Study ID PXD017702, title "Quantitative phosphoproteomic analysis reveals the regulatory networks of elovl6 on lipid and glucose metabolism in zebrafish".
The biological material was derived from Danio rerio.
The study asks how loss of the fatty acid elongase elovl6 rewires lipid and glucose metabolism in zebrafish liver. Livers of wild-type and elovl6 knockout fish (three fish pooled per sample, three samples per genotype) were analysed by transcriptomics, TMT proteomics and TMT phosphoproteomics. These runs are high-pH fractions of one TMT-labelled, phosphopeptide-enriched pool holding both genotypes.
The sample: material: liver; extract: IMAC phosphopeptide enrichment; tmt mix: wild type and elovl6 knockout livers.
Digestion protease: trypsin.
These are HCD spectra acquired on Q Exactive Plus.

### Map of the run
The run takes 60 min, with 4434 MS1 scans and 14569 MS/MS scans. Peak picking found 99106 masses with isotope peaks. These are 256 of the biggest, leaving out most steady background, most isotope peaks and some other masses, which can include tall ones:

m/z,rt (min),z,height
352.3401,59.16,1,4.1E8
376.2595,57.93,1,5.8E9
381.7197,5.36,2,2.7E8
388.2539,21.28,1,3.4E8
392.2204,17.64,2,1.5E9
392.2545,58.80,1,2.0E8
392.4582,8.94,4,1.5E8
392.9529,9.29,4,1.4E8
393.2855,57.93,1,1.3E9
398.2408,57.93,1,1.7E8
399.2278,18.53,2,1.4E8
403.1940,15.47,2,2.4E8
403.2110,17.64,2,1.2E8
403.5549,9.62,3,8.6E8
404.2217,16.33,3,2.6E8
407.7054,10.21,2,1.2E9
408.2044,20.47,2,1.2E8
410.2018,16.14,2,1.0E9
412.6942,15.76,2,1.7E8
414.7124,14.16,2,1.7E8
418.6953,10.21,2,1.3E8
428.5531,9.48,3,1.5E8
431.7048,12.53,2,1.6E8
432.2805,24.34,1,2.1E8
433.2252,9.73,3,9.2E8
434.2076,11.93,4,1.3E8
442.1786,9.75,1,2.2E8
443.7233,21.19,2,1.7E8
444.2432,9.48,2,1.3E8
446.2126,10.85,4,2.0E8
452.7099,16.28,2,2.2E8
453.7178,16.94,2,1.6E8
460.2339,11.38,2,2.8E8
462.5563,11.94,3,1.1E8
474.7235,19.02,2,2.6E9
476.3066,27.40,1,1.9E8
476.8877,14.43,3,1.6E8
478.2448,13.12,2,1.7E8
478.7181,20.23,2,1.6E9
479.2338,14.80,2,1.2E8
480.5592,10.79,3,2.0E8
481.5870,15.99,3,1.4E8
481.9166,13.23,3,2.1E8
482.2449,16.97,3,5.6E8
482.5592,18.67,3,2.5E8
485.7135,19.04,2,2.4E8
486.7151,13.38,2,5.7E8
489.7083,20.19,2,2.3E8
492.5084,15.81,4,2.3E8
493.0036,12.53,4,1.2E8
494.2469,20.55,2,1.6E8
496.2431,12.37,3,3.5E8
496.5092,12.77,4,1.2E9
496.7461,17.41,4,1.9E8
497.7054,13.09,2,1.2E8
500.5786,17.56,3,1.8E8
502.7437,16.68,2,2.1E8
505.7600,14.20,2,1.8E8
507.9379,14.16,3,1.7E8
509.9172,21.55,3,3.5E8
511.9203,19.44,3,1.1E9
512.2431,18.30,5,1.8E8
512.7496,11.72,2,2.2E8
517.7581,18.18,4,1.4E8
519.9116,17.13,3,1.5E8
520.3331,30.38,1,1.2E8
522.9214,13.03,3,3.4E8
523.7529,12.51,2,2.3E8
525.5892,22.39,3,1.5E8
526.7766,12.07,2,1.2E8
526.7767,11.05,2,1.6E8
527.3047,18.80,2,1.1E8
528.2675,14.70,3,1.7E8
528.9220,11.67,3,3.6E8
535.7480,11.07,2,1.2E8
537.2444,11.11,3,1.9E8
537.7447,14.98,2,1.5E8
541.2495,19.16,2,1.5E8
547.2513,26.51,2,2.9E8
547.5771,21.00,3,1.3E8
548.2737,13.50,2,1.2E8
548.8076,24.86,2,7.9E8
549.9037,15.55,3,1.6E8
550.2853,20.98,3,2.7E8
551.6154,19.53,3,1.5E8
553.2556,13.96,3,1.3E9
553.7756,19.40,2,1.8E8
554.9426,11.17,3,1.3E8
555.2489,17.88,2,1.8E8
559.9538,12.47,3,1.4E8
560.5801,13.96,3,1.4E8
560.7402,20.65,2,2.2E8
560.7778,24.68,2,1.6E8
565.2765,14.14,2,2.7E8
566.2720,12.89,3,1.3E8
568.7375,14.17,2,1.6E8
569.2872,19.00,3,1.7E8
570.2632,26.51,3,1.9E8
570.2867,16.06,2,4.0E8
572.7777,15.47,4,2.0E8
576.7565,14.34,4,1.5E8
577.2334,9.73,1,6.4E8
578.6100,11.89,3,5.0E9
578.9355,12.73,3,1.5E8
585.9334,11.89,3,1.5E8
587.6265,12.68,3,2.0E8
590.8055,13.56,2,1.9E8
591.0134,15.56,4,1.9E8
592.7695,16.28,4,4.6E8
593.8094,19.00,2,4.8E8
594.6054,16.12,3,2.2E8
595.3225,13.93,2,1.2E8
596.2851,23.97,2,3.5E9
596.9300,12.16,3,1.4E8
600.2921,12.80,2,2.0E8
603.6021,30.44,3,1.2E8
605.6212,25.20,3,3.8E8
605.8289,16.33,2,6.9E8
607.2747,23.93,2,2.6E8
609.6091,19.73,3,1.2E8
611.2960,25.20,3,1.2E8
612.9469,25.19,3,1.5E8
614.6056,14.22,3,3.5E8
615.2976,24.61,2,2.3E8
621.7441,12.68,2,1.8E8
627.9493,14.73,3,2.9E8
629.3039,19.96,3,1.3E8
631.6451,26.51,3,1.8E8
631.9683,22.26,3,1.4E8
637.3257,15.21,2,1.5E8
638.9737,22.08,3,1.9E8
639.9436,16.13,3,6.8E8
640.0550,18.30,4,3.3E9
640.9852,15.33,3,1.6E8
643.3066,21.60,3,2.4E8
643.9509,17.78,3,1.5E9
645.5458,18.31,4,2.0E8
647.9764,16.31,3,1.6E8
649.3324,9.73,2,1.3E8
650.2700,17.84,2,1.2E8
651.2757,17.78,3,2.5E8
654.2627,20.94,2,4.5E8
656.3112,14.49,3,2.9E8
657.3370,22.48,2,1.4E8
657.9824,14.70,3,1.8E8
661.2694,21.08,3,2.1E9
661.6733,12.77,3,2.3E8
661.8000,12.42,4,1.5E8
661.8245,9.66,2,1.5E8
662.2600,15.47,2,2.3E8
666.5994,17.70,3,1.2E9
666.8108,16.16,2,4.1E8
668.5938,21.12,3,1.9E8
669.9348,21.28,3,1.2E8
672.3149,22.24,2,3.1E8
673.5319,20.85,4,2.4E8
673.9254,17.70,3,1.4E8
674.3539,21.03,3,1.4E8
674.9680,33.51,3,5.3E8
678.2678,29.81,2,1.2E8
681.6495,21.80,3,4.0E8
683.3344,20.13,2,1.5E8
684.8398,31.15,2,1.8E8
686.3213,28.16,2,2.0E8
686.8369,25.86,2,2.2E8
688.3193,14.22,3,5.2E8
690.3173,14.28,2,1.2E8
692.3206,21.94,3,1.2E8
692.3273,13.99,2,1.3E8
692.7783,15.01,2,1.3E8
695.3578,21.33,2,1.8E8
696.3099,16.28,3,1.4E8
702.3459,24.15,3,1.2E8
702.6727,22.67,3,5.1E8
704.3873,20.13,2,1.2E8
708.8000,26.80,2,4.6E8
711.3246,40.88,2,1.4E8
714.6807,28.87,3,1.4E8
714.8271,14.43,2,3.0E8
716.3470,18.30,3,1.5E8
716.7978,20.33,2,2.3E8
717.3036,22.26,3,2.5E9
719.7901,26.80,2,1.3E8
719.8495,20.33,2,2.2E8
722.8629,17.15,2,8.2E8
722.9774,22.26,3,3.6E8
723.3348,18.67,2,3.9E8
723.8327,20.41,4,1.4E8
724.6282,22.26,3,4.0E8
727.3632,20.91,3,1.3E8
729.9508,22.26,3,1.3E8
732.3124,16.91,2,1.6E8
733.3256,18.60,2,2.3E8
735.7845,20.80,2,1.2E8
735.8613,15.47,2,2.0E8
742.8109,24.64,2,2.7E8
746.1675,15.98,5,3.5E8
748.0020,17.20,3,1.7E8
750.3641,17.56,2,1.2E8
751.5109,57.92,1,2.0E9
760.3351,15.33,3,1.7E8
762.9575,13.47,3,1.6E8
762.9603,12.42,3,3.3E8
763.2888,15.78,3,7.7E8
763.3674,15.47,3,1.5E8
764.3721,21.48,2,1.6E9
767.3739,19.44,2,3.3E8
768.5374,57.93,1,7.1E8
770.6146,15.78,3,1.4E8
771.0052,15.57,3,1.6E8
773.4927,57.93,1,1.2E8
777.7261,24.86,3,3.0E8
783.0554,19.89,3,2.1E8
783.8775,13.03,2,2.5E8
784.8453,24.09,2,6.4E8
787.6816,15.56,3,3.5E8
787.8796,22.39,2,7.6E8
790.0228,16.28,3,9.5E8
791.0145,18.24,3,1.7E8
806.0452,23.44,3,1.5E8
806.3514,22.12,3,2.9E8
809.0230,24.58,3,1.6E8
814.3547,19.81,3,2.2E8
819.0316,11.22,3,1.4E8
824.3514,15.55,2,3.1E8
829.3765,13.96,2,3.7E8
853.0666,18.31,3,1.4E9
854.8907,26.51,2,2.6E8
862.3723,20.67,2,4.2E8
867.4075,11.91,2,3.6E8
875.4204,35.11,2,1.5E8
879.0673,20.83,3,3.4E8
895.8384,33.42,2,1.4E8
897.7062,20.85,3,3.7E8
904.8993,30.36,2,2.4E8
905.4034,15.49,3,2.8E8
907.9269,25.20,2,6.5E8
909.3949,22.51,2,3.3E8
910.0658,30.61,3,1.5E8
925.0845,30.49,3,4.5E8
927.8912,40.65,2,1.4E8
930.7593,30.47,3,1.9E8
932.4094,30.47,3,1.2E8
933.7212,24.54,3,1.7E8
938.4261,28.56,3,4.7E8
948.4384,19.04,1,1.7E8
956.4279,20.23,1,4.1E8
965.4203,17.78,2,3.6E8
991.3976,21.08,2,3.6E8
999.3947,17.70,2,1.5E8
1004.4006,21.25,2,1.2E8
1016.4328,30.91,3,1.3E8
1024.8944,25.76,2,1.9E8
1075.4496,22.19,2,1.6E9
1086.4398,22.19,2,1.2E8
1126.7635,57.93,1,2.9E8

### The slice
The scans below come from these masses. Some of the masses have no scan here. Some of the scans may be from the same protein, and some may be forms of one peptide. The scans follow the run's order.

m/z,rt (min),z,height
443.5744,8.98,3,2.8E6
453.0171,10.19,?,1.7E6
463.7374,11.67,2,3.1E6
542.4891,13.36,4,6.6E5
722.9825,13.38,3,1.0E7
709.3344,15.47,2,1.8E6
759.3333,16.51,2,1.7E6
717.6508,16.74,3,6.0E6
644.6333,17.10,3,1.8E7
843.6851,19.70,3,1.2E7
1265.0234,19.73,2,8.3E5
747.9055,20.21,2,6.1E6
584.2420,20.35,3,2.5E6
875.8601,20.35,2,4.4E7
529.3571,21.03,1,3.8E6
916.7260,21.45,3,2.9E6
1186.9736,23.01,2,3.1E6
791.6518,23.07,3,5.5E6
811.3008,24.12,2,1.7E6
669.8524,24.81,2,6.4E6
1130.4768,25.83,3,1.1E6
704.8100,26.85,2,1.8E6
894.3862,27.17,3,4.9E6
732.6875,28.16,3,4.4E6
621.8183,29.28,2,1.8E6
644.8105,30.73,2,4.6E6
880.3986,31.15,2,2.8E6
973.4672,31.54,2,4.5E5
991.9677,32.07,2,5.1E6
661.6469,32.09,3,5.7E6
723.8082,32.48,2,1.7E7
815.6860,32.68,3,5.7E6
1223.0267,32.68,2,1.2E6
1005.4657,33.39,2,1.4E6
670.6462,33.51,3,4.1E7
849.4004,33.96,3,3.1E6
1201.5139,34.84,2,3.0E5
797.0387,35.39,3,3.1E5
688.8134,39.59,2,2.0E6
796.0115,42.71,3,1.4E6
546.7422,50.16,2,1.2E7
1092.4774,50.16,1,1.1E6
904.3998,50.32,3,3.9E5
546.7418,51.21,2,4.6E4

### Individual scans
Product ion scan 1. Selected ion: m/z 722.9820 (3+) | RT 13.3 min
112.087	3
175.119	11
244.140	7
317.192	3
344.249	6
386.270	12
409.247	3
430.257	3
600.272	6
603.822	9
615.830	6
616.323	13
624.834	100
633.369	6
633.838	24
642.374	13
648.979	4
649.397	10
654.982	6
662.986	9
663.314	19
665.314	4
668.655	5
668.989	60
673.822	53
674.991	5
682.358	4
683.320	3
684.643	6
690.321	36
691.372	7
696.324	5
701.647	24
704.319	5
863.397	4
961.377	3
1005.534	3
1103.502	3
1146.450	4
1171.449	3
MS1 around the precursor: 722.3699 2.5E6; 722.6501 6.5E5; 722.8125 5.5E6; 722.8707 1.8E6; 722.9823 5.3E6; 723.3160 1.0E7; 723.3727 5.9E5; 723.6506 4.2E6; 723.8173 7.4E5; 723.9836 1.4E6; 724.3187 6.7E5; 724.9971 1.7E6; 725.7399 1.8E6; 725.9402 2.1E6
Ranked matches:
1. (tmt)-M(ox)AYRRS(ph)EEDEEEAAR (0.85)
Annotated peaks:
175.119: y1
317.192: y3
704.319: y6
961.377: b13²⁺
1146.450: y10-H3PO4
683.320: b9-H3PO4²⁺
690.321: prec-H3PO4³⁺
701.647: prec-CH4SO³⁺
112.087: imm R-NH3

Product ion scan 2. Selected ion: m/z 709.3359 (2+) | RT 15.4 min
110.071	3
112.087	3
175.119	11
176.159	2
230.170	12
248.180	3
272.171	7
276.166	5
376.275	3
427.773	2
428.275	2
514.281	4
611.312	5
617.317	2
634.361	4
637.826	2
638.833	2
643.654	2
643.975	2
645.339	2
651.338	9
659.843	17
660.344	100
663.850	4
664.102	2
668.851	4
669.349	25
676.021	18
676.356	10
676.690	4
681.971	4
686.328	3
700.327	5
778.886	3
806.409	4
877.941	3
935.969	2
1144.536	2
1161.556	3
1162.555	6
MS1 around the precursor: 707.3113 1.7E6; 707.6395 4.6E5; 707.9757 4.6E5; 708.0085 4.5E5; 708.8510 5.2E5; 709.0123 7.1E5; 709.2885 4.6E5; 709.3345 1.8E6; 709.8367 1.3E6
Ranked matches:
1. (tmt)-GTGS(ph)GDEEK(tmt) (0.20)
2. (tmt)-GT(ph)GSGDEEK(tmt) (0.10)
Same sequence; the site is what is uncertain.
Annotated peaks, assuming the first:
376.275: y1
634.361: y3
806.409: y5
514.281: b4-H3PO4
686.328: b6-H3PO4
660.344: prec-H3PO4²⁺
700.327: prec-H2O²⁺
230.170: whole tag

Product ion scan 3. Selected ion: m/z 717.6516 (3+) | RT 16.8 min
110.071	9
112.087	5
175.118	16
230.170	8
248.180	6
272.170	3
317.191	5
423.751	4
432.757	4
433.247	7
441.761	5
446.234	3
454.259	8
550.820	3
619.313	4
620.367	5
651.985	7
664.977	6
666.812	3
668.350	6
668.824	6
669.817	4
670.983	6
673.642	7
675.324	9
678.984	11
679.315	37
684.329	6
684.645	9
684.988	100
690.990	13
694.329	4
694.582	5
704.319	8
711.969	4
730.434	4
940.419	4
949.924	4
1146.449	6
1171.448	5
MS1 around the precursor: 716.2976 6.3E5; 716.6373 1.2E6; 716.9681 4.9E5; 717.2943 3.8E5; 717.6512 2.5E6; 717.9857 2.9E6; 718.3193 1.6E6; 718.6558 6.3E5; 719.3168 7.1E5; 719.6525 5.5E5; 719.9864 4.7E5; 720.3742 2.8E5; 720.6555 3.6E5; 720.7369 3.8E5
Compared with scan 1, this peptide measures about 15.99 Da lighter. The peaks in common include scan 1's y1, y3 and y6.
Ranked matches:
1. (tmt)-MAYRRS(ph)EEDEEEAAR (0.90)
Annotated peaks:
175.118: y1
317.191: y3
446.234: y4
704.319: y6
454.259: b5²⁺
1146.449: y10-H3PO4
675.324: b9-H3PO4²⁺
684.988: prec-H3PO4³⁺
711.969: prec-NH3³⁺
112.087: imm R-NH3
230.170: whole tag

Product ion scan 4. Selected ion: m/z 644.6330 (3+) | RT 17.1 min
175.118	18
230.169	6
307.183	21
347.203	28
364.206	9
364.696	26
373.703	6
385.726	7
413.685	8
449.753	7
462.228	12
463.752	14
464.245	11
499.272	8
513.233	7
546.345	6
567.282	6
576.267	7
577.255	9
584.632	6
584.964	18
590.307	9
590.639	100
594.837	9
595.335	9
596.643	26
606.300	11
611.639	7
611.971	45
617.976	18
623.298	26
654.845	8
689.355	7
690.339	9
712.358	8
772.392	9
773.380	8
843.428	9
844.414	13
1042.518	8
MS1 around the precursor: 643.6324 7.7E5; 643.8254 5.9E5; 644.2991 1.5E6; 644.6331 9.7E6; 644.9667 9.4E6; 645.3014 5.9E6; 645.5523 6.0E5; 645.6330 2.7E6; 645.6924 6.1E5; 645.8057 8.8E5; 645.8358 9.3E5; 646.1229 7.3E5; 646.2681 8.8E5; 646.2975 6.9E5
Ranked matches:
1. (tmt)-M(ox)SVGGC(cam)AC(cam)PGC(cam)SSK(tmt) (0.30)
2. (tmt)-SYDEGLDNYREEGR (0.05)
Different peptides fit this precursor.
Annotated peaks, assuming the first:
464.245: b2
773.380: b6-CH4SO
844.414: b7-CH4SO
623.298: prec-CH4SO³⁺
230.169: whole tag

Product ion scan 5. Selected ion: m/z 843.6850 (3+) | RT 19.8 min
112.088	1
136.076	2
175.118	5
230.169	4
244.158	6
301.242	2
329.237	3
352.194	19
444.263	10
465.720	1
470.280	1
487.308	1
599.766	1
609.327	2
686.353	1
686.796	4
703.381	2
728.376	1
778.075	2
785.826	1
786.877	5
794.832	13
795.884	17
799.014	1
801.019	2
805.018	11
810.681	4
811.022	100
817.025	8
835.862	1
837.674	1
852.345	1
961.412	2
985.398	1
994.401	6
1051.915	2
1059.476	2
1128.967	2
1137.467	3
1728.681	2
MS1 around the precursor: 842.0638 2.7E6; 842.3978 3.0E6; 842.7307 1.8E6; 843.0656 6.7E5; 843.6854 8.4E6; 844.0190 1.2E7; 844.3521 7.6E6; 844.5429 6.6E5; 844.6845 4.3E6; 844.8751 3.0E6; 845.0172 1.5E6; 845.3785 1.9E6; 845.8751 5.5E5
Ranked matches:
1. (tmt)-VN(deam)GT(ph)GSDSESSGYC(cam)DSEGVRR (0.90)
Annotated peaks:
175.118: y1
487.308: y4
244.158: y4²⁺
703.381: y6
352.194: y6²⁺
599.766: y10²⁺
686.796: y12²⁺
794.832: y14²⁺
852.345: y15²⁺
329.237: b1
444.263: b2
470.280: y4-NH3
686.353: y6-NH3
961.412: y8-NH3
785.826: y14-H2O²⁺
994.401: y19-H3PO4²⁺
1051.915: y20-H3PO4²⁺
728.376: b6-H3PO4
1059.476: b9-H3PO4
1728.681: b15-H3PO4
1128.967: b20-H3PO4²⁺
301.242: a1
811.022: prec-H3PO4³⁺
837.674: prec-H2O³⁺
112.088: imm R-NH3
136.076: imm Y
230.169: whole tag

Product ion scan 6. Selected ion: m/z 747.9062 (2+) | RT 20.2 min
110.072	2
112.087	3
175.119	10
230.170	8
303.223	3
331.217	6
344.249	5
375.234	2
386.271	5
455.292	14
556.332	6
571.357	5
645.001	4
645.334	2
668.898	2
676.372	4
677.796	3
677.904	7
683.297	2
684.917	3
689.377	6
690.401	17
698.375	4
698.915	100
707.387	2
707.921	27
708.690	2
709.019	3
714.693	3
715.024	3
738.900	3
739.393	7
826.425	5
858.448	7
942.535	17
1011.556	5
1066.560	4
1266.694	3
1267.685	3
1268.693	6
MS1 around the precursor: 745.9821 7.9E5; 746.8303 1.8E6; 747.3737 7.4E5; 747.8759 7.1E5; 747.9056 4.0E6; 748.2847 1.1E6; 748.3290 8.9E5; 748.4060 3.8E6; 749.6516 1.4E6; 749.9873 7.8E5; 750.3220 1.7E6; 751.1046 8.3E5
Ranked matches:
1. (tmt)-RS(ph)PAAQISVTR (0.30)
Annotated peaks:
175.119: y1
375.234: y3
942.535: y9
386.271: b1
1011.556: y10-H3PO4
455.292: b2-H3PO4
698.915: prec-H3PO4²⁺
738.900: prec-H2O²⁺
739.393: prec-NH3²⁺
112.087: imm R-NH3
230.170: whole tag

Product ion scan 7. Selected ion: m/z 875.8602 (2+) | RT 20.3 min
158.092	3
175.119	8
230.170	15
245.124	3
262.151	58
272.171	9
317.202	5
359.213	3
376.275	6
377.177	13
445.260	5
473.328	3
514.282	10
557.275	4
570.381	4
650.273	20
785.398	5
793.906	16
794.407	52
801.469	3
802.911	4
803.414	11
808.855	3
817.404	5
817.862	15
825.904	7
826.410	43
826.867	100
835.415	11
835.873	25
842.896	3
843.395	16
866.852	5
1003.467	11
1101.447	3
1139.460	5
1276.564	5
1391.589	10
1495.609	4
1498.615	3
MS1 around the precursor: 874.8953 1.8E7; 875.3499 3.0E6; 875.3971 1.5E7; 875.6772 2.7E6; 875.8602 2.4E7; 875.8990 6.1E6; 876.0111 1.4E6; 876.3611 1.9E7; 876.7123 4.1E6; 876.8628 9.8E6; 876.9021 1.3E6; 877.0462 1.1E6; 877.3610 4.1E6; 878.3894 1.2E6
Ranked matches:
1. (tmt)-SQS(ph)STWDSADDSR (0.98)
Annotated peaks:
175.119: y1
262.151: y2
377.177: y3
650.273: y6
1139.460: y10
317.202: b1
445.260: b2
1101.447: b7
158.092: y1-NH3
245.124: y2-NH3
514.282: b3-H3PO4
1003.467: b7-H3PO4
1276.564: b10-H3PO4
1391.589: b11-H3PO4
826.867: prec-H3PO4²⁺
866.852: prec-H2O²⁺
230.170: whole tag

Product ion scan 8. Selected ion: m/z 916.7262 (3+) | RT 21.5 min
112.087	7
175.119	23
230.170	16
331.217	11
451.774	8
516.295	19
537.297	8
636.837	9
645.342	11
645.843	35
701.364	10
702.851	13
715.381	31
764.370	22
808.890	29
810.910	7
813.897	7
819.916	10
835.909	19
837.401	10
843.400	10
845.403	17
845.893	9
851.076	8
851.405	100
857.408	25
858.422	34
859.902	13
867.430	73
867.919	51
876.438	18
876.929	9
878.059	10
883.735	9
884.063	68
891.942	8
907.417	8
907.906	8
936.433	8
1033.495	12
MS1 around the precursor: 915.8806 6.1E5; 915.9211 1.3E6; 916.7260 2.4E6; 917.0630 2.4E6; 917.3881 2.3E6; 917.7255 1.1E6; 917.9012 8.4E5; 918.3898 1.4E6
Ranked matches:
1. (tmt)-THS(ph)ASGDS(ph)PDEEDEC(cam)PIK(tmt)R (0.65)
2. (tmt)-THSAS(ph)GDS(ph)PDEEDEC(cam)PIK(tmt)R (0.20)
Same sequence; the site is what is uncertain.
Annotated peaks, assuming the first:
175.119: y1
451.774: y5²⁺
516.295: y6²⁺
702.851: y9²⁺
808.890: y11²⁺
331.217: b1
843.400: y12-H3PO4²⁺
537.297: b3-H3PO4
884.063: prec-H3PO4³⁺
112.087: imm R-NH3
230.170: whole tag

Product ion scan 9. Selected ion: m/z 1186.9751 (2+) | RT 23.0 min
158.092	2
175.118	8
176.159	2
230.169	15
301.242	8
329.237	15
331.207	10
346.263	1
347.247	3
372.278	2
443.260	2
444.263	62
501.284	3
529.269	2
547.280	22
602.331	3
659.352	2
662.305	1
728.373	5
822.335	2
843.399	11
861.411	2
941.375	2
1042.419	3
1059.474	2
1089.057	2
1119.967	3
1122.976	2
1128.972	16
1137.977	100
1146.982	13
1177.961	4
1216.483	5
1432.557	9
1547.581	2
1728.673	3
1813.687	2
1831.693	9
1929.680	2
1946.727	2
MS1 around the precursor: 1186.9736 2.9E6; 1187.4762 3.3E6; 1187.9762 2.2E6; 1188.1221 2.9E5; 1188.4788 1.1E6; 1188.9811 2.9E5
Relative to scan 5, this peptide measures about 156.10 Da lighter. The peaks in common include that scan's b1, b2 and y1. Shifted by that mass: that scan's y4 to 331.207 (y3 here), y6 to 547.280 (y5 here).
Ranked matches:
1. (tmt)-VN(deam)GT(ph)GSDSESSGYC(cam)DSEGVR (0.90)
Annotated peaks:
175.118: y1
331.207: y3
547.280: y5
662.305: y6
822.335: y7
1042.419: y9
1216.483: y11
1432.557: y13
1547.581: y14
1929.680: y18
329.237: b1
444.263: b2
501.284: b3
941.375: b7
158.092: y1-NH3
529.269: y5-H2O
1831.693: y18-H3PO4
1946.727: y19-H3PO4
728.373: b6-H3PO4
843.399: b7-H3PO4
1059.474: b9-H3PO4
1728.673: b15-H3PO4
301.242: a1
1137.977: prec-H3PO4²⁺
1177.961: prec-H2O²⁺
230.169: whole tag

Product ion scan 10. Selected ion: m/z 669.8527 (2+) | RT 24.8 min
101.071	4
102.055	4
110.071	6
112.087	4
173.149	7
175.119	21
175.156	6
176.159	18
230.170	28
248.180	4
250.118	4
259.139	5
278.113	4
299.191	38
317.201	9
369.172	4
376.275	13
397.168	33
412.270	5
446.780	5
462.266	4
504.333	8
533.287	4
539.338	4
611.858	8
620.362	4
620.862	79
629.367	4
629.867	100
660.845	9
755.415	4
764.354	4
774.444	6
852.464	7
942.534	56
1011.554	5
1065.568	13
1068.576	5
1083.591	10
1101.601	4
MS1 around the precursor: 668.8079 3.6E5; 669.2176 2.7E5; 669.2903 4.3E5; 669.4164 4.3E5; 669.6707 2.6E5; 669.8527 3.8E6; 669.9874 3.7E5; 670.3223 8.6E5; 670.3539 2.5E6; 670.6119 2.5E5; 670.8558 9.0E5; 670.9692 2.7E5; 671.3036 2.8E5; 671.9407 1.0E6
Ranked matches:
1. (tmt)-S(ph)PAAQISVTR (0.99)
Annotated peaks:
175.119: y1
462.266: y4
774.444: y7
942.534: y9
397.168: b1
764.354: b5
259.139: y2-NH3
369.172: a1
620.862: prec-H3PO4²⁺
660.845: prec-H2O²⁺
101.071: imm Q
112.087: imm R-NH3
230.170: whole tag

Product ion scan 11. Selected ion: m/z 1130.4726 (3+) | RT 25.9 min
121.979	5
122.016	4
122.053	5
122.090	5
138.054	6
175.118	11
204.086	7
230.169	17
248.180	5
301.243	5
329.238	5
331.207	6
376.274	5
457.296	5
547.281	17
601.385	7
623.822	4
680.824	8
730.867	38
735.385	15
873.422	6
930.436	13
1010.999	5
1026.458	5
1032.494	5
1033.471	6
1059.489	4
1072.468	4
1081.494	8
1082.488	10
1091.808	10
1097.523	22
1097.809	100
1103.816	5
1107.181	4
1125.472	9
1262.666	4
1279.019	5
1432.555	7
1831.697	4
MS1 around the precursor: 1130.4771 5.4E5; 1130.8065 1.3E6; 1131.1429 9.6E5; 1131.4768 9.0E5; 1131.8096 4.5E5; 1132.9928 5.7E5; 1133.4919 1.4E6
Relative to scan 9, the neutral mass is about 1016.46 Da heavier. Shared peaks include scan 9's b1, y1, y3, y5 and y13.
Ranked matches:
1. (tmt)-VQYDNSPGRVN(deam)GT(ph)GSDSESSGYC(cam)DSEGVR (0.90)
Annotated peaks:
175.118: y1
331.207: y3
547.281: y5
1432.555: y13
329.238: b1
457.296: b2
735.385: b4
623.822: b9²⁺
730.867: b11²⁺
1831.697: y18-H3PO4
1279.019: y25-H3PO4²⁺
930.436: b16-H3PO4²⁺
301.243: a1
1097.809: prec-H3PO4³⁺
230.169: whole tag

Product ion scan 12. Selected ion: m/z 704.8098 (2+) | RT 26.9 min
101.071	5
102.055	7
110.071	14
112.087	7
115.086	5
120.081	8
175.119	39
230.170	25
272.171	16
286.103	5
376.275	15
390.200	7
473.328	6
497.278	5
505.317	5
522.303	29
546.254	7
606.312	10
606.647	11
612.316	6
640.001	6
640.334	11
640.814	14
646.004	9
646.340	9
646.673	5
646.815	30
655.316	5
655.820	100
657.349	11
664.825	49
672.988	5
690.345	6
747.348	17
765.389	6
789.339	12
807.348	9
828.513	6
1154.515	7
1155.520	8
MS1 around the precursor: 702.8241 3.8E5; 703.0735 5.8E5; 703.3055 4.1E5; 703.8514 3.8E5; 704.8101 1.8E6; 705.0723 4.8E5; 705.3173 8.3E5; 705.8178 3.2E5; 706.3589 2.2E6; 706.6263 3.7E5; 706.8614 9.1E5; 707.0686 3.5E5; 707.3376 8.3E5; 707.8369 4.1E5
Ranked matches:
1. (tmt)-C(cam)SS(ph)QDFSIR (0.70)
2. (tmt)-C(cam)S(ph)SQDFSIR (0.30)
Same sequence; the site is what is uncertain.
Annotated peaks, assuming the first:
175.119: y1
522.303: y4
765.389: y6
390.200: b1
546.254: b3-H3PO4
789.339: b5-H3PO4
655.820: prec-H3PO4²⁺
101.071: imm Q
112.087: imm R-NH3
120.081: imm F
230.170: whole tag

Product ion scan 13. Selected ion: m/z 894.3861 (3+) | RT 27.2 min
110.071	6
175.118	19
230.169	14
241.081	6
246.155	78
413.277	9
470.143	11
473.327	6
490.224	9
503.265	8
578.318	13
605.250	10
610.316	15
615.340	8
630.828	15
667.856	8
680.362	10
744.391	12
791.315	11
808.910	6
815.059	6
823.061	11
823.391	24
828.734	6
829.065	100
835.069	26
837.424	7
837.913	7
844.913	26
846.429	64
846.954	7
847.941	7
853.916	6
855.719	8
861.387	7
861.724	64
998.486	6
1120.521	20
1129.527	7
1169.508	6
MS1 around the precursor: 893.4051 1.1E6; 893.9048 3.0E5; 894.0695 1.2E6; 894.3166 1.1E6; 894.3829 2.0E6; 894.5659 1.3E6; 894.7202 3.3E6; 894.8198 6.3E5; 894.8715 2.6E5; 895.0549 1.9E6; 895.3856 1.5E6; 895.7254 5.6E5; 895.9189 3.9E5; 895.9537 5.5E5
Ranked matches:
1. (tmt)-TFS(ph)RGSLRS(ph)PEAPDADDEDAR (0.30)
2. (tmt)-TFSRGS(ph)LRS(ph)PEAPDADDEDAR (0.30)
3. (tmt)-TFS(ph)RGS(ph)LRSPEAPDADDEDAR (0.10)
4. (tmt)-T(ph)FSRGSLRS(ph)PEAPDADDEDAR (0.10)
Same sequence; the site is what is uncertain.
Annotated peaks, assuming the first:
175.118: y1
246.155: y2
490.224: y4
605.250: y5
791.315: y7
1169.508: b19-H3PO4²⁺
861.724: prec-H3PO4³⁺
230.169: whole tag

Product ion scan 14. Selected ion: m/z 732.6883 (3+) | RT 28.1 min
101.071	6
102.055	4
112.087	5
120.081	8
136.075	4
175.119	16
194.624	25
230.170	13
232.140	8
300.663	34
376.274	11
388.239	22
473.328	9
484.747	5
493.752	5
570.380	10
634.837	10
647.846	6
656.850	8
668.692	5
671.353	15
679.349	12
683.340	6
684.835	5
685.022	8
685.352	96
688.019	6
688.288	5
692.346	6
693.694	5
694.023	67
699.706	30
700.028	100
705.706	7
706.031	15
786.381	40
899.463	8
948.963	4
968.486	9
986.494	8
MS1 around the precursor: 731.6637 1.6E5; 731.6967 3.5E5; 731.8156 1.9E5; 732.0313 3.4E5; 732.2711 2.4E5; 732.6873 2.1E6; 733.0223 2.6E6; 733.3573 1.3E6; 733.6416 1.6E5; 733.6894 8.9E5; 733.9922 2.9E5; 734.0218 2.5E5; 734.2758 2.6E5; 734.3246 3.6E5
Ranked matches:
1. (tmt)-GTPADDISLTQTS(ph)PDRGR (0.80)
2. (tmt)-GTPADDISLTQT(ph)SPDRGR (0.10)
3. (tmt)-GTPADDISLT(ph)QTSPDRGR (0.05)
Same sequence; the site is what is uncertain.
Annotated peaks, assuming the first:
175.119: y1
232.140: y2
194.624: y3²⁺
300.663: y5²⁺
388.239: b2
671.353: b5
786.381: b6
899.463: b7
986.494: b8
656.850: y12-H3PO4²⁺
968.486: b8-H2O
700.028: prec-H3PO4³⁺
101.071: imm Q
112.087: imm R-NH3
230.170: whole tag

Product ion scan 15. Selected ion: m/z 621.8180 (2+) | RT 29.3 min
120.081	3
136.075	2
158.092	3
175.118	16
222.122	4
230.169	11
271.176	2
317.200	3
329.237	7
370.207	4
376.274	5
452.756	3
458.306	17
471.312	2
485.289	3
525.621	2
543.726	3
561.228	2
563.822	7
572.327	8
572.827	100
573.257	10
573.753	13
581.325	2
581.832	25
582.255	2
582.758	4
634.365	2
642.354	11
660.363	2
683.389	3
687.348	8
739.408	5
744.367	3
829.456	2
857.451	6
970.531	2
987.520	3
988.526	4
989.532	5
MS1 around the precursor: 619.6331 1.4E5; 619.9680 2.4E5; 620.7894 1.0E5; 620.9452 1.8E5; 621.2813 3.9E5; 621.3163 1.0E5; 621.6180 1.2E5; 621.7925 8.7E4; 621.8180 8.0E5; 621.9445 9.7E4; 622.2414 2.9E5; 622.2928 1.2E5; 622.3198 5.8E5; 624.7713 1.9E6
Ranked matches:
1. (tmt)-SVS(ph)SDGLIR (0.70)
2. (tmt)-SVSS(ph)DGLIR (0.25)
Same sequence; the site is what is uncertain.
Annotated peaks, assuming the first:
175.118: y1
458.306: y4
660.363: y6
317.200: b1
158.092: y1-NH3
271.176: y2-NH3
642.354: y6-H2O
485.289: b3-H3PO4
572.327: b4-H3PO4
687.348: b5-H3PO4
744.367: b6-H3PO4
857.451: b7-H3PO4
970.531: b8-H3PO4
572.827: prec-H3PO4²⁺
230.169: whole tag

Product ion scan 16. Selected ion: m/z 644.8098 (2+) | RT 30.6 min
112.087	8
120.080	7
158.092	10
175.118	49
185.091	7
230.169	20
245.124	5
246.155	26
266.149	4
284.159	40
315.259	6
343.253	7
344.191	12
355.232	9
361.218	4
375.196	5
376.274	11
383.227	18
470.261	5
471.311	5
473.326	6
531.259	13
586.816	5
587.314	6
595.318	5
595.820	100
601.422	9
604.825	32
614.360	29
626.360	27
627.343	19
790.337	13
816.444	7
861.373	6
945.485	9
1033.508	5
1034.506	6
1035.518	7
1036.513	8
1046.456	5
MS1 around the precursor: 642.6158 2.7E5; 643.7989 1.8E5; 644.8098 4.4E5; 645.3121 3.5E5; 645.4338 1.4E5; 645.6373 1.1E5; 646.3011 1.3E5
Ranked matches:
1. (tmt)-IQS(ph)FEEAR (0.75)
Annotated peaks:
175.118: y1
246.155: y2
375.196: y3
343.253: b1
471.311: b2
158.092: y1-NH3
816.444: b5-H3PO4
945.485: b6-H3PO4
315.259: a1
595.820: prec-H3PO4²⁺
112.087: imm R-NH3
120.080: imm F
230.169: whole tag

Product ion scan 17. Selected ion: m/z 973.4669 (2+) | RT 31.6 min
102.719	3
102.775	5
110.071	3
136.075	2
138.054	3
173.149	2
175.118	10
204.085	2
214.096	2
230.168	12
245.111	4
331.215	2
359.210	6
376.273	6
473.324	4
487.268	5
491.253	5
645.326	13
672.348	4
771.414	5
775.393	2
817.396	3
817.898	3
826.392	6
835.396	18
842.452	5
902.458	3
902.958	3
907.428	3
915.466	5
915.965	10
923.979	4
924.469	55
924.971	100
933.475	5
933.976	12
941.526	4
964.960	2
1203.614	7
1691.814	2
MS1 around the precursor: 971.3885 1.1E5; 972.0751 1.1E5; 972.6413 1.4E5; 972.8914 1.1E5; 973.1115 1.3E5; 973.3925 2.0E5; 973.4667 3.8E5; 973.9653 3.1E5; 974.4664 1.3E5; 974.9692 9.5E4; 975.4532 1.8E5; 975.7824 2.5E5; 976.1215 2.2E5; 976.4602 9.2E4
Ranked matches:
1. (tmt)-EQGQVAVFDAT(ph)NTTR (0.90)
Annotated peaks:
175.118: y1
491.253: y4
359.210: b1
487.268: b2
672.348: b4
771.414: b5
842.452: b6
941.526: b7
1203.614: b9
645.326: y6-H3PO4
907.428: y8-H3PO4
331.215: a1
924.469: prec-H3PO4²⁺
230.168: whole tag
924.971: prec-H3PO4²⁺ iso1

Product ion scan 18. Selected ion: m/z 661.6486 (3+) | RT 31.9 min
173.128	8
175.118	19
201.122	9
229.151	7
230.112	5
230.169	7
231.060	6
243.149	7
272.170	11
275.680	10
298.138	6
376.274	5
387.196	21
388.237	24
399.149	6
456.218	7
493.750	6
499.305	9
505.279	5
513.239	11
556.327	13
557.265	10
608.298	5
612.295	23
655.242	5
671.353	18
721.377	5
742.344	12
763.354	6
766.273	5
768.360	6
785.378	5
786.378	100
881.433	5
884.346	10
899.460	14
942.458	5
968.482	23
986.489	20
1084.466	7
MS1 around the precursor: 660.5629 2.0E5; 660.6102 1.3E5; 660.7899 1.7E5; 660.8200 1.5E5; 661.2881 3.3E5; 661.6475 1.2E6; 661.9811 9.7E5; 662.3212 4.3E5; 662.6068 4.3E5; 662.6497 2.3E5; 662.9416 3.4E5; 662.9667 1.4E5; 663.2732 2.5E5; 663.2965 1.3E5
Ranked matches:
1. (tmt)-GTPADDISLTQTS(ph)PDR (0.98)
Annotated peaks:
175.118: y1
387.196: y3
655.242: y5
884.346: y7
1084.466: y9
388.237: b2
556.327: b4
671.353: b5
786.378: b6
899.460: b7
986.489: b8
456.218: y4-H3PO4
557.265: y5-H3PO4
766.273: y6-NH3
493.750: y9-H3PO4²⁺
968.482: b8-H2O
173.128: internal IS-CO
201.122: internal IS
230.112: internal TQ
231.060: internal DD
399.149: internal PADD
230.169: whole tag

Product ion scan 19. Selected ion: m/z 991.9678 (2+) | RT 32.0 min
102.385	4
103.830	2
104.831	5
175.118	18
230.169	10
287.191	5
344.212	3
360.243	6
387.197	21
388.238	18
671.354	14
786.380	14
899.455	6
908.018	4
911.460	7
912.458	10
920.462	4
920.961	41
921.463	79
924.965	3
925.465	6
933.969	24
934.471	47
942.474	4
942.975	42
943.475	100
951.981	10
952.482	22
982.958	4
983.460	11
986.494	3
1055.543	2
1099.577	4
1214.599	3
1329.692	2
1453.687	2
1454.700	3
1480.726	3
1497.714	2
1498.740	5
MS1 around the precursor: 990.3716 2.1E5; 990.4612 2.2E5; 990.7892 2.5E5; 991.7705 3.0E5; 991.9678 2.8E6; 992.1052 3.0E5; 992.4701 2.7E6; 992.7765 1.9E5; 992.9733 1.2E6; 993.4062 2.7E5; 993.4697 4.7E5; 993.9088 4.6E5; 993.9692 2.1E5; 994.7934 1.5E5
The same neutral mass as scan 18, in a different charge state and at about the same time. Shared peaks include scan 18's b2, b5, b6, b8, y1 and y3.
Ranked matches:
1. (tmt)-GTPADDISLTQTS(ph)PDR (0.85)
2. (tmt)-GTPADDISLT(ph)QTSPDR (0.05)
Same sequence; the site is what is uncertain.
Annotated peaks, assuming the first:
175.118: y1
387.197: y3
287.191: b1
388.238: b2
671.354: b5
786.380: b6
986.494: b8
1099.577: b9
1214.599: y11-H3PO4
1497.714: y14-H3PO4
1498.740: b13-H3PO4
360.243: a2
942.975: prec-H3PO4²⁺
982.958: prec-H2O²⁺
230.169: whole tag

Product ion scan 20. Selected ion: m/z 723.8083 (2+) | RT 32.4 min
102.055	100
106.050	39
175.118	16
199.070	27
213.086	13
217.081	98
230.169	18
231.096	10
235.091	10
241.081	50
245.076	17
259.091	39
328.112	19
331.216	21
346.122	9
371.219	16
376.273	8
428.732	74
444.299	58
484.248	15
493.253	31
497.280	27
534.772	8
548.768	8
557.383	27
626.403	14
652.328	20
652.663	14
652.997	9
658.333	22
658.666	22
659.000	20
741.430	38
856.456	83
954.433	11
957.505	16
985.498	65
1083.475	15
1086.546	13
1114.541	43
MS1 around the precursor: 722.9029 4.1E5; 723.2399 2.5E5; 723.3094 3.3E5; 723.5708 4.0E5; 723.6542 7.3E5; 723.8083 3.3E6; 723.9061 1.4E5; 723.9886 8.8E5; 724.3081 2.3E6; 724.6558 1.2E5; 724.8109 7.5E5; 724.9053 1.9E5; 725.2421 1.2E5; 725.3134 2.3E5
Ranked matches:
1. (tmt)-TLIS(ph)DDEEES (0.99)
Annotated peaks:
106.050: y1
235.091: y2
331.216: b1
444.299: b2
557.383: b3
954.433: b6
1083.475: b7
217.081: y2-H2O
346.122: y3-H2O
626.403: b4-H3PO4
741.430: b5-H3PO4
856.456: b6-H3PO4
985.498: b7-H3PO4
1114.541: b8-H3PO4
231.096: internal EE-CO
241.081: internal EE-H2O
245.076: internal DE
259.091: internal EE
102.055: imm E
230.169: whole tag

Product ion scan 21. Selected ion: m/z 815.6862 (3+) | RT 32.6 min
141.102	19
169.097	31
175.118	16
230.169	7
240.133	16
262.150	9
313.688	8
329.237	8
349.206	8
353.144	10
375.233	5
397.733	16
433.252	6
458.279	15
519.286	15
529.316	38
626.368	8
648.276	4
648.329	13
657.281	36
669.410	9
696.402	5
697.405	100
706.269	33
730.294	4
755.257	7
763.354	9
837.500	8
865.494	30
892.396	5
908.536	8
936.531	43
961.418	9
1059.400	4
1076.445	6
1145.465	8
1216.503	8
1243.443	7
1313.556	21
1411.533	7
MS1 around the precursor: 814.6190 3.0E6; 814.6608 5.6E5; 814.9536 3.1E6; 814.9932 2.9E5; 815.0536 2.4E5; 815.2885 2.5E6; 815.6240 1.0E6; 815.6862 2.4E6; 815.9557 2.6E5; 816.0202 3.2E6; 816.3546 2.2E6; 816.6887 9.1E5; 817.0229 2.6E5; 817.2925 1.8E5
Ranked matches:
1. (tmt)-VEAPAPAAPAS(ph)DS(ph)EDEGSLSR (0.99)
Annotated peaks:
175.118: y1
262.150: y2
375.233: y3
519.286: y5
648.329: y6
763.354: y7
892.396: y8
1059.400: y9
755.257: y13²⁺
329.237: b1
458.279: b2
529.316: b3
626.368: b4
697.405: b5
865.494: b7
936.531: b8
961.418: y9-H3PO4
1076.445: y10-H3PO4
1243.443: y11-H3PO4
1411.533: y13-H3PO4
706.269: y13-H3PO4²⁺
669.410: a5
837.500: a7
908.536: a8
141.102: internal AP-CO
169.097: internal AP
240.133: internal APA
230.169: whole tag

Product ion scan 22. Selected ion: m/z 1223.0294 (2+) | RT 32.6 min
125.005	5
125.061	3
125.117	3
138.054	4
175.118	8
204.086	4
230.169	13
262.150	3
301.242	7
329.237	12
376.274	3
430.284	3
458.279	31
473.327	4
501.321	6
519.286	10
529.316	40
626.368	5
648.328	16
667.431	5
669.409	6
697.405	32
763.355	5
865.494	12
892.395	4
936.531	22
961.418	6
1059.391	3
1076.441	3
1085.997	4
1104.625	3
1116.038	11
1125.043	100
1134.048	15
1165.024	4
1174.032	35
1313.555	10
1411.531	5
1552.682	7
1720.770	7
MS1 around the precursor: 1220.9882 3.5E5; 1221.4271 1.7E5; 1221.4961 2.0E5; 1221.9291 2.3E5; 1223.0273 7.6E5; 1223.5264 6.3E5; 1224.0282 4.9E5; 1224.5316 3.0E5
Same neutral mass as scan 21, at another charge and at about the same time. The peaks in common include scan 21's b8, y1, y2, y5, y6, y7, y8 and y9.
Ranked matches:
1. (tmt)-VEAPAPAAPAS(ph)DS(ph)EDEGSLSR (0.99)
Annotated peaks:
175.118: y1
262.150: y2
519.286: y5
648.328: y6
763.355: y7
892.395: y8
1059.391: y9
329.237: b1
458.279: b2
529.316: b3
626.368: b4
697.405: b5
865.494: b7
936.531: b8
1104.625: b10
961.418: y9-H3PO4
1076.441: y10-H3PO4
1411.531: y13-H3PO4
301.242: a1
430.284: a2
501.321: a3
669.409: a5
1174.032: prec-H3PO4²⁺
230.169: whole tag

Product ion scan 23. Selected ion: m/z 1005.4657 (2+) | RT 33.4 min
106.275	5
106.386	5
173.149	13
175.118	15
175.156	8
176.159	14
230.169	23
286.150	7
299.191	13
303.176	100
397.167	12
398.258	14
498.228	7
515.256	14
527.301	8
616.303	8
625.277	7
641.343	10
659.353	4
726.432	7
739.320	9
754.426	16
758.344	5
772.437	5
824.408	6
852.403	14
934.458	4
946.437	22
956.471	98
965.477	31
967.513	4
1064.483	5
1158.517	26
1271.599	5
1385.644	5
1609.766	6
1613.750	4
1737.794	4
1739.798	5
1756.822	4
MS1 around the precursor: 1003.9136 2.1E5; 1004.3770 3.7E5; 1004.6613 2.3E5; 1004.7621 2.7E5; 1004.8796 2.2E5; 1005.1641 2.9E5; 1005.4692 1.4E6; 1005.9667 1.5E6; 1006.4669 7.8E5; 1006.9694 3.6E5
Ranked matches:
1. (tmt)-S(ph)VENLPDC(cam)GITPDQR (0.99)
Annotated peaks:
175.118: y1
303.176: y2
515.256: y4
616.303: y5
946.437: y8
1158.517: y10
1271.599: y11
1385.644: y12
1613.750: y14
397.167: b1
625.277: b3
739.320: b4
852.403: b5
1064.483: b7
286.150: y2-NH3
498.228: y4-NH3
398.258: b2-H3PO4
527.301: b3-H3PO4
641.343: b4-H3PO4
754.426: b5-H3PO4
1609.766: b13-H3PO4
824.408: a5
956.471: prec-H3PO4²⁺
230.169: whole tag

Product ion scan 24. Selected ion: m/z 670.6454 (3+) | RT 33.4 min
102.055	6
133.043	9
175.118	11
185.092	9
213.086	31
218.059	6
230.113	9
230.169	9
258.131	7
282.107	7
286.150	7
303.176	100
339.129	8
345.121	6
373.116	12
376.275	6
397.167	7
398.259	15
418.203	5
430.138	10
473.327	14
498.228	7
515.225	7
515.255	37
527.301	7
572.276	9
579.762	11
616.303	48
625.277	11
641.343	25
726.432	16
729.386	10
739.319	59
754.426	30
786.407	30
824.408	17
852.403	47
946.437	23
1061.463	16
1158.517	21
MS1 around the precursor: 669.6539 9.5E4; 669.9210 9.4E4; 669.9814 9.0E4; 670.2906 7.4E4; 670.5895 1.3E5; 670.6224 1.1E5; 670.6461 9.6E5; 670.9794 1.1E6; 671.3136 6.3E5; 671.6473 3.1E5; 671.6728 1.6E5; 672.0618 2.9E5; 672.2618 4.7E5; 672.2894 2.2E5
The same neutral mass as scan 23, in a different charge state and at about the same time. The peaks in common include that scan's b4, b5, y1, y2, y4, y5, y8 and y10.
Ranked matches:
1. (tmt)-S(ph)VENLPDC(cam)GITPDQR (0.99)
Annotated peaks:
175.118: y1
303.176: y2
418.203: y3
515.255: y4
258.131: y4²⁺
616.303: y5
729.386: y6
786.407: y7
946.437: y8
1061.463: y9
1158.517: y10
579.762: y10²⁺
397.167: b1
625.277: b3
739.319: b4
852.403: b5
286.150: y2-NH3
498.228: y4-NH3
398.259: b2-H3PO4
527.301: b3-H3PO4
641.343: b4-H3PO4
754.426: b5-H3PO4
824.408: a5
185.092: internal PD-CO
213.086: internal PD
218.059: internal C(cam)G
373.116: internal PDC(cam)
430.138: internal PDC(cam)G
102.055: imm E
133.043: imm C(cam)
230.169: whole tag

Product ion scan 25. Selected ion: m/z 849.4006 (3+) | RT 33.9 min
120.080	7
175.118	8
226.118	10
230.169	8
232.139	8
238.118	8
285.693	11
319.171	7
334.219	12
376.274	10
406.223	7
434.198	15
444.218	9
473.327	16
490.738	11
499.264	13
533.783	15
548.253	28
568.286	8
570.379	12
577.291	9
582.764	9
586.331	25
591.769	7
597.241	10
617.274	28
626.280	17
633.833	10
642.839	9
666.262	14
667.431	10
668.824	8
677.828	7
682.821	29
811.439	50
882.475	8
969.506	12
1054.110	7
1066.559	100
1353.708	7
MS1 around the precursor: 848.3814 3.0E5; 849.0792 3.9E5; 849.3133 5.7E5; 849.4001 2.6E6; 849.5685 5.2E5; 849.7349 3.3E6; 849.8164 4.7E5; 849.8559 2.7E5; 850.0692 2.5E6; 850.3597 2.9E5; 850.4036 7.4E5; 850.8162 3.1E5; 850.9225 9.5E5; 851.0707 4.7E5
Ranked matches:
1. (tmt)-RS(ph)STGS(ph)LN(deam)SSLPSAPQPAVGSR (0.90)
Annotated peaks:
175.118: y1
319.171: y3
586.331: y6
811.439: y8
406.223: y8²⁺
882.475: y9
969.506: y10
1066.559: y11
533.783: y11²⁺
1353.708: y14
597.241: b8²⁺
434.198: b6-H3PO4²⁺
490.738: b7-H3PO4²⁺
548.253: b8-H3PO4²⁺
591.769: b9-H3PO4²⁺
226.118: internal PQ
230.169: whole tag

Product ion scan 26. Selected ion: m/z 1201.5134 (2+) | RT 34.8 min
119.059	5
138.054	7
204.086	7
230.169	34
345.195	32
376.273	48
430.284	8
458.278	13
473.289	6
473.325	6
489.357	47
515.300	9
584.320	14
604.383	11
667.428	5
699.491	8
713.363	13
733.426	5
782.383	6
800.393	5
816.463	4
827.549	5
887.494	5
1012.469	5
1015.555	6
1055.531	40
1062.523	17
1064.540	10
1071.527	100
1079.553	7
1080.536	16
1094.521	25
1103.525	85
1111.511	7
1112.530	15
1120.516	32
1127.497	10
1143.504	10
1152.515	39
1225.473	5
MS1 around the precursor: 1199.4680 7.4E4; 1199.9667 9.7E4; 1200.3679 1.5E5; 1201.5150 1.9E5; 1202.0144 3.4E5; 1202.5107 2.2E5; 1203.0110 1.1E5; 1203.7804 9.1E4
Ranked matches:
1. (tmt)-DIGS(ph)EST(ph)EDQAM(ox)EDIK(tmt) (0.70)
2. (tmt)-DIGSES(ph)T(ph)EDQAM(ox)EDIK(tmt) (0.15)
3. (tmt)-DIGS(ph)ES(ph)TEDQAM(ox)EDIK(tmt) (0.10)
Same sequence; the site is what is uncertain.
Annotated peaks, assuming the first:
376.273: y1
489.357: y2
604.383: y3
733.426: y4
1079.553: y7
345.195: b1
458.278: b2
515.300: b3
816.463: y5-CH4SO
887.494: y6-CH4SO
1015.555: y7-CH4SO
1062.523: y7-NH3
584.320: b4-H3PO4
713.363: b5-H3PO4
800.393: b6-H3PO4
1225.473: b9-H3PO4
430.284: a2
1152.515: prec-H3PO4²⁺
230.169: whole tag

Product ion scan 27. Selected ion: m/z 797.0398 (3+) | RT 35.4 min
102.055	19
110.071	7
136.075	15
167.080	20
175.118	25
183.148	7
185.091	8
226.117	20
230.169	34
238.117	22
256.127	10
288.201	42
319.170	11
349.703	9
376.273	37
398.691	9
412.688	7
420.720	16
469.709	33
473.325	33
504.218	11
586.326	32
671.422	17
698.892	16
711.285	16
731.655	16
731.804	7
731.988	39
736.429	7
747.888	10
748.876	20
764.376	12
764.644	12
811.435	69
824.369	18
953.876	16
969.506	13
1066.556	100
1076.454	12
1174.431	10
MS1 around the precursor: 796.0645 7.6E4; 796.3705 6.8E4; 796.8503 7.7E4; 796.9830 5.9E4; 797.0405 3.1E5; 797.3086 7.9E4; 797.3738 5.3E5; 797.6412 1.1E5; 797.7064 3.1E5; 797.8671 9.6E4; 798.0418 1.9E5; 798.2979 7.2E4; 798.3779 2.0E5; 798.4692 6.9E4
Ranked matches:
1. (tmt)-SS(ph)TGS(ph)LNSSLPSAPQPAVGSR (0.25)
2. (tmt)-S(ph)STGS(ph)LNSSLPSAPQPAVGSR (0.20)
3. (tmt)-S(ph)S(ph)TGSLNSSLPSAPQPAVGSR (0.15)
4. (tmt)-SST(ph)GS(ph)LNSSLPSAPQPAVGSR (0.10)
Same sequence; the site is what is uncertain.
Annotated peaks, assuming the first:
175.118: y1
319.170: y3
586.326: y6
811.435: y8
969.506: y10
1066.556: y11
711.285: b5-H3PO4
824.369: b6-H3PO4
764.376: prec-H3PO4³⁺
238.117: internal PSA-H2O
256.127: internal PSA
230.169: whole tag

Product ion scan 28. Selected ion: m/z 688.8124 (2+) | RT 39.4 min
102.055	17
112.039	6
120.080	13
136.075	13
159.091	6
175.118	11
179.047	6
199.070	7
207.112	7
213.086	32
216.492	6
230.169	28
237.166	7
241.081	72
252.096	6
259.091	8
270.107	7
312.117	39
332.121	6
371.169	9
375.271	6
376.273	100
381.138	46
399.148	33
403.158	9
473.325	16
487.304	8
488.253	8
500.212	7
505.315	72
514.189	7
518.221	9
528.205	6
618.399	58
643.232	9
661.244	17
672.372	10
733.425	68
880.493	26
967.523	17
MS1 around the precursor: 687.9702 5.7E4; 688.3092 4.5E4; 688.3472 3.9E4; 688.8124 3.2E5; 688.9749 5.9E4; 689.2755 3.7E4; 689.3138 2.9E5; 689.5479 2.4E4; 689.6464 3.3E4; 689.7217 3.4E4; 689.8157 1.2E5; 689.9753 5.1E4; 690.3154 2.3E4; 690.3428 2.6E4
Ranked matches:
1. (ac)-S(ph)EASFDLEK(tmt) (0.99)
Annotated peaks:
376.273: y1
505.315: y2
618.399: y3
733.425: y4
880.493: y5
967.523: y6
487.304: y2-H2O
241.081: b2-H3PO4
312.117: b3-H3PO4
399.148: b4-H3PO4
661.244: b6-H3PO4
102.055: imm E
120.080: imm F
230.169: whole tag

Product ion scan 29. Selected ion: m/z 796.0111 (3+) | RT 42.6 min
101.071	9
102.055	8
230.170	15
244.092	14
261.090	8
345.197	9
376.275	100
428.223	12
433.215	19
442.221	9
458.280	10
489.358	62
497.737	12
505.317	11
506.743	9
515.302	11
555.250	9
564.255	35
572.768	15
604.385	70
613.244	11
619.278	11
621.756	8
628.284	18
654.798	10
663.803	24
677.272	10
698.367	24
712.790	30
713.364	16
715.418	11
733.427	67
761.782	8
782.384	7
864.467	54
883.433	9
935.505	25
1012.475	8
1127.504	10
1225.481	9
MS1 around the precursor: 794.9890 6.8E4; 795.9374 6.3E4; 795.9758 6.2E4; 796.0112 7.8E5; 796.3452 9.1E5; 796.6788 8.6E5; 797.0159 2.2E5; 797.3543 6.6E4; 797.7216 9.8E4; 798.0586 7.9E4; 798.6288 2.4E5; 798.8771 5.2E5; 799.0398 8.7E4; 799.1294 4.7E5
Ranked matches:
1. (tmt)-DIGS(ph)ES(ph)TEDQAMEDIK(tmt) (0.60)
2. (tmt)-DIGS(ph)EST(ph)EDQAMEDIK(tmt) (0.30)
3. (tmt)-DIGSES(ph)T(ph)EDQAMEDIK(tmt) (0.10)
Same sequence; the site is what is uncertain.
Annotated peaks, assuming the first:
376.275: y1
489.358: y2
604.385: y3
733.427: y4
864.467: y5
935.505: y6
345.197: b1
458.280: b2
515.302: b3
715.418: y4-H2O
713.364: b5-H3PO4
1225.481: b9-H3PO4
244.092: internal DQ
261.090: internal ME
101.071: imm Q
102.055: imm E
230.170: whole tag

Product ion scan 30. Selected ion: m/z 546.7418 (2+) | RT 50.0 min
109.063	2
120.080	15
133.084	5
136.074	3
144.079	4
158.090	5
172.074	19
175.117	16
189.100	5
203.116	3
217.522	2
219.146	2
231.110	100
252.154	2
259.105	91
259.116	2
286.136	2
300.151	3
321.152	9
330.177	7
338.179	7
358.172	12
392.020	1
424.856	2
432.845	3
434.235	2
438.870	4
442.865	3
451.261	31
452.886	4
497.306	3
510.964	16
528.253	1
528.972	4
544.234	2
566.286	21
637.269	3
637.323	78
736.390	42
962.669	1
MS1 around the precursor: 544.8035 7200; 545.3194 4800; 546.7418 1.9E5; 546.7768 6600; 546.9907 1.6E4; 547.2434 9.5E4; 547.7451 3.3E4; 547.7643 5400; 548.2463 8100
Ranked matches:
1. (ac)-S(ph)FVADLYR (0.99)
Annotated peaks:
175.117: y1
338.179: y2
451.261: y3
566.286: y4
637.323: y5
736.390: y6
158.090: y1-NH3
321.152: y2-NH3
434.235: y3-NH3
259.105: b2-H3PO4
358.172: b3-H3PO4
544.234: b5-H3PO4
286.136: internal VAD
300.151: internal ADL
120.080: imm F
136.074: imm Y

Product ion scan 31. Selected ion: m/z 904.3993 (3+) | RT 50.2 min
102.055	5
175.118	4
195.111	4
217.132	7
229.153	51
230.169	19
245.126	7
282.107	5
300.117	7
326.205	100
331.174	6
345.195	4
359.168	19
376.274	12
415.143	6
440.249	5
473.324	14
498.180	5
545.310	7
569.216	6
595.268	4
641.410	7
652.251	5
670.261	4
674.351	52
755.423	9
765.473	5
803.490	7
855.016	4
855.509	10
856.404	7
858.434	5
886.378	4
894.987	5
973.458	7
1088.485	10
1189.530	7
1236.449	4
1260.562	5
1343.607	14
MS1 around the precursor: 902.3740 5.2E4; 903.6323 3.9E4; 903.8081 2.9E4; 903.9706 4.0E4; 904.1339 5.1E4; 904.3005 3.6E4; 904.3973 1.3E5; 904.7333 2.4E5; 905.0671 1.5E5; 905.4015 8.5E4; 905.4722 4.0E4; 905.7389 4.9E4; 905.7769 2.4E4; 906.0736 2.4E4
Ranked matches:
1. (tmt)-DSLEPSDDTAT(ph)PSDEGTPFNPPL (0.60)
2. (tmt)-DSLEPSDDTATPSDEGT(ph)PFNPPL (0.30)
3. (tmt)-DSLEPSDDTATPS(ph)DEGTPFNPPL (0.10)
Same sequence; the site is what is uncertain.
Annotated peaks, assuming the first:
229.153: y2
326.205: y3
440.249: y4
345.195: b1
545.310: b3
674.351: b4
858.434: b6
973.458: b7
1088.485: b8
1189.530: b9
1260.562: b10
1343.607: b11-H3PO4
195.111: internal PP
217.132: internal PF-CO
245.126: internal PF
282.107: internal PSD-H2O
300.117: internal PSD
359.168: internal PFN
415.143: internal PSDD
102.055: imm E
230.169: whole tag

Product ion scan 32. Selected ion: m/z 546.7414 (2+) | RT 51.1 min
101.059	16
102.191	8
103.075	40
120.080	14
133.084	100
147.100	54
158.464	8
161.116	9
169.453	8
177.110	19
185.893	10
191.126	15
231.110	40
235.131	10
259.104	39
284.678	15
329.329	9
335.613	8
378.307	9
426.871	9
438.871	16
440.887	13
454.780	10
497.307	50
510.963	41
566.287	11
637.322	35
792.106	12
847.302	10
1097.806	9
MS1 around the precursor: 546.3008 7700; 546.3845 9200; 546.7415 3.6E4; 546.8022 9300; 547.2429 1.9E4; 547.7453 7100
Ranked matches:
1. (ac)-S(ph)FVADLYR (0.90)
Annotated peaks:
566.287: y4
637.322: y5
259.104: b2-H3PO4
120.080: imm F

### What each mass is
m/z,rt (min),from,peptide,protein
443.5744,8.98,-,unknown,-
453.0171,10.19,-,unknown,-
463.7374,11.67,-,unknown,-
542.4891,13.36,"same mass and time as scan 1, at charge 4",(tmt)-M(ox)AYRRS(ph)EEDEEEAAR,cald1a
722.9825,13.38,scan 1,(tmt)-M(ox)AYRRS(ph)EEDEEEAAR,cald1a
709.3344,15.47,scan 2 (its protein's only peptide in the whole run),(tmt)-GTGS(ph)GDEEK(tmt) (only a guess),"mapre1a, if the peptide is right (rests on one peptide)"
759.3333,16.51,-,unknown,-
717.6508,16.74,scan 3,(tmt)-MAYRRS(ph)EEDEEEAAR,cald1a
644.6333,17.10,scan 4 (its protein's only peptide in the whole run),(tmt)-M(ox)SVGGC(cam)AC(cam)PGC(cam)SSK(tmt) (only a guess),"ldb1b, if the peptide is right (rests on one peptide)"
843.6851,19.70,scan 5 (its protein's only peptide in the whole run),(tmt)-VN(deam)GT(ph)GSDSESSGYC(cam)DSEGVRR,sntb2 (rests on one peptide)
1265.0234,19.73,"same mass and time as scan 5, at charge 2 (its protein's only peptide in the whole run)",(tmt)-VN(deam)GT(ph)GSDSESSGYC(cam)DSEGVRR,sntb2 (rests on one peptide)
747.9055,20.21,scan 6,(tmt)-RS(ph)PAAQISVTR (only a guess),"arfip1, if the peptide is right"
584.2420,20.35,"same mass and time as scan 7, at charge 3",(tmt)-SQS(ph)STWDSADDSR,eml4
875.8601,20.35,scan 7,(tmt)-SQS(ph)STWDSADDSR,eml4
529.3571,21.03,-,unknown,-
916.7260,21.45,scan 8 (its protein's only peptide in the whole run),(tmt)-THS(ph)ASGDS(ph)PDEEDEC(cam)PIK(tmt)R (site uncertain),brd1b (rests on one peptide)
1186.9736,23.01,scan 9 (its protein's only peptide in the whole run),(tmt)-VN(deam)GT(ph)GSDSESSGYC(cam)DSEGVR,sntb2 (rests on one peptide)
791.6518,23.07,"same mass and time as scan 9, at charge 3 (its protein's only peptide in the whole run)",(tmt)-VN(deam)GT(ph)GSDSESSGYC(cam)DSEGVR,sntb2 (rests on one peptide)
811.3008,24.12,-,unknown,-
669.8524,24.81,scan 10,(tmt)-S(ph)PAAQISVTR,arfip1
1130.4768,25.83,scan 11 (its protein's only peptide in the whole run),(tmt)-VQYDNSPGRVN(deam)GT(ph)GSDSESSGYC(cam)DSEGVR,sntb2 (rests on one peptide)
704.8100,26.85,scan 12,(tmt)-C(cam)SS(ph)QDFSIR (site uncertain),arhgap21b
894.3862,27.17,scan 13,(tmt)-TFS(ph)RGSLRS(ph)PEAPDADDEDAR (only a guess),"cald1a, if the peptide is right"
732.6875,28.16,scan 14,(tmt)-GTPADDISLTQTS(ph)PDRGR (site uncertain),srcap
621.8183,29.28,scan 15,(tmt)-SVS(ph)SDGLIR (site uncertain),arhgap21b
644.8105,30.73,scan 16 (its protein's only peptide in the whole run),(tmt)-IQS(ph)FEEAR (uncertain),"ppp3ccb, if the peptide is right (rests on one peptide)"
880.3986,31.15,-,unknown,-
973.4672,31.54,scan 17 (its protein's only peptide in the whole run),(tmt)-EQGQVAVFDAT(ph)NTTR,pfkfb1 (rests on one peptide)
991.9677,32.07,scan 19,(tmt)-GTPADDISLTQTS(ph)PDR (site uncertain),srcap
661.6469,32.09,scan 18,(tmt)-GTPADDISLTQTS(ph)PDR,srcap
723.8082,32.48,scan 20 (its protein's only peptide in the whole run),(tmt)-TLIS(ph)DDEEES,tbc1d2b (rests on one peptide)
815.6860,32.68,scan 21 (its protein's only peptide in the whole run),(tmt)-VEAPAPAAPAS(ph)DS(ph)EDEGSLSR,eif5b (rests on one peptide)
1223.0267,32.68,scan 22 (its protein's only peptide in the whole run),(tmt)-VEAPAPAAPAS(ph)DS(ph)EDEGSLSR,eif5b (rests on one peptide)
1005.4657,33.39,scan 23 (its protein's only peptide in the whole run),(tmt)-S(ph)VENLPDC(cam)GITPDQR,pi4kb (rests on one peptide)
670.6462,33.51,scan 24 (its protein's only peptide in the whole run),(tmt)-S(ph)VENLPDC(cam)GITPDQR,pi4kb (rests on one peptide)
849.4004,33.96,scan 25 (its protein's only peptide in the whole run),(tmt)-RS(ph)STGS(ph)LN(deam)SSLPSAPQPAVGSR,babam1 (rests on one peptide)
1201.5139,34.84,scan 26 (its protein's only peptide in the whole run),(tmt)-DIGS(ph)EST(ph)EDQAM(ox)EDIK(tmt) (site uncertain),"CSN1S1 of Bos taurus, a contaminant (rests on one peptide)"
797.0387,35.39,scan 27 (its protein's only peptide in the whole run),(tmt)-SS(ph)TGS(ph)LNSSLPSAPQPAVGSR (only a guess),"babam1, if the peptide is right (rests on one peptide)"
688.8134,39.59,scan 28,(ac)-S(ph)EASFDLEK(tmt),arfip1
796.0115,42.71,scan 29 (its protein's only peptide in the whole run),(tmt)-DIGS(ph)ES(ph)TEDQAMEDIK(tmt) (site uncertain),"CSN1S1 of Bos taurus, a contaminant (rests on one peptide)"
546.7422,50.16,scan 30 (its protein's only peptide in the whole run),(ac)-S(ph)FVADLYR,ugp2a (rests on one peptide)
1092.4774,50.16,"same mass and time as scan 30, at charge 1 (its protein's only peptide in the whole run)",(ac)-S(ph)FVADLYR,ugp2a (rests on one peptide)
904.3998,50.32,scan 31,(tmt)-DSLEPSDDTAT(ph)PSDEGTPFNPPL (site uncertain),eml4
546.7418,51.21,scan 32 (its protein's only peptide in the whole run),(ac)-S(ph)FVADLYR,ugp2a (rests on one peptide)

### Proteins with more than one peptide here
- Scans 5, 9 and 11: 3 peptides of Beta-2-syntrophin (sntb2, E7FDL7). These scans cover residues 74-103 of its 519 residues.
- Scans 7 and 31: 2 peptides of Echinoderm microtubule-associated protein-like 4 isoform X1 (eml4, A0AC58H3P8). These scans cover residues 199-211 and 998-1020 of its 1020 residues.
- Scans 10 and 28: 2 peptides of Arfaptin-1 isoform X1 (arfip1, A0AC58GU18). These scans cover residues 2-10 and 115-124 of its 480 residues. Scan 6 may belong here too.
- Scans 12 and 15: 2 peptides of Rho GTPase-activating protein 21 isoform X1 (arhgap21b, F1QST2). These scans cover residues 434-442 and 1704-1712 of its 1793 residues.
- Scans 14, 18 and 19: 2 peptides of Snf2-related CREBBP activator protein (srcap, E7FAZ7). These scans cover residues 2602-2619 of its 3917 residues.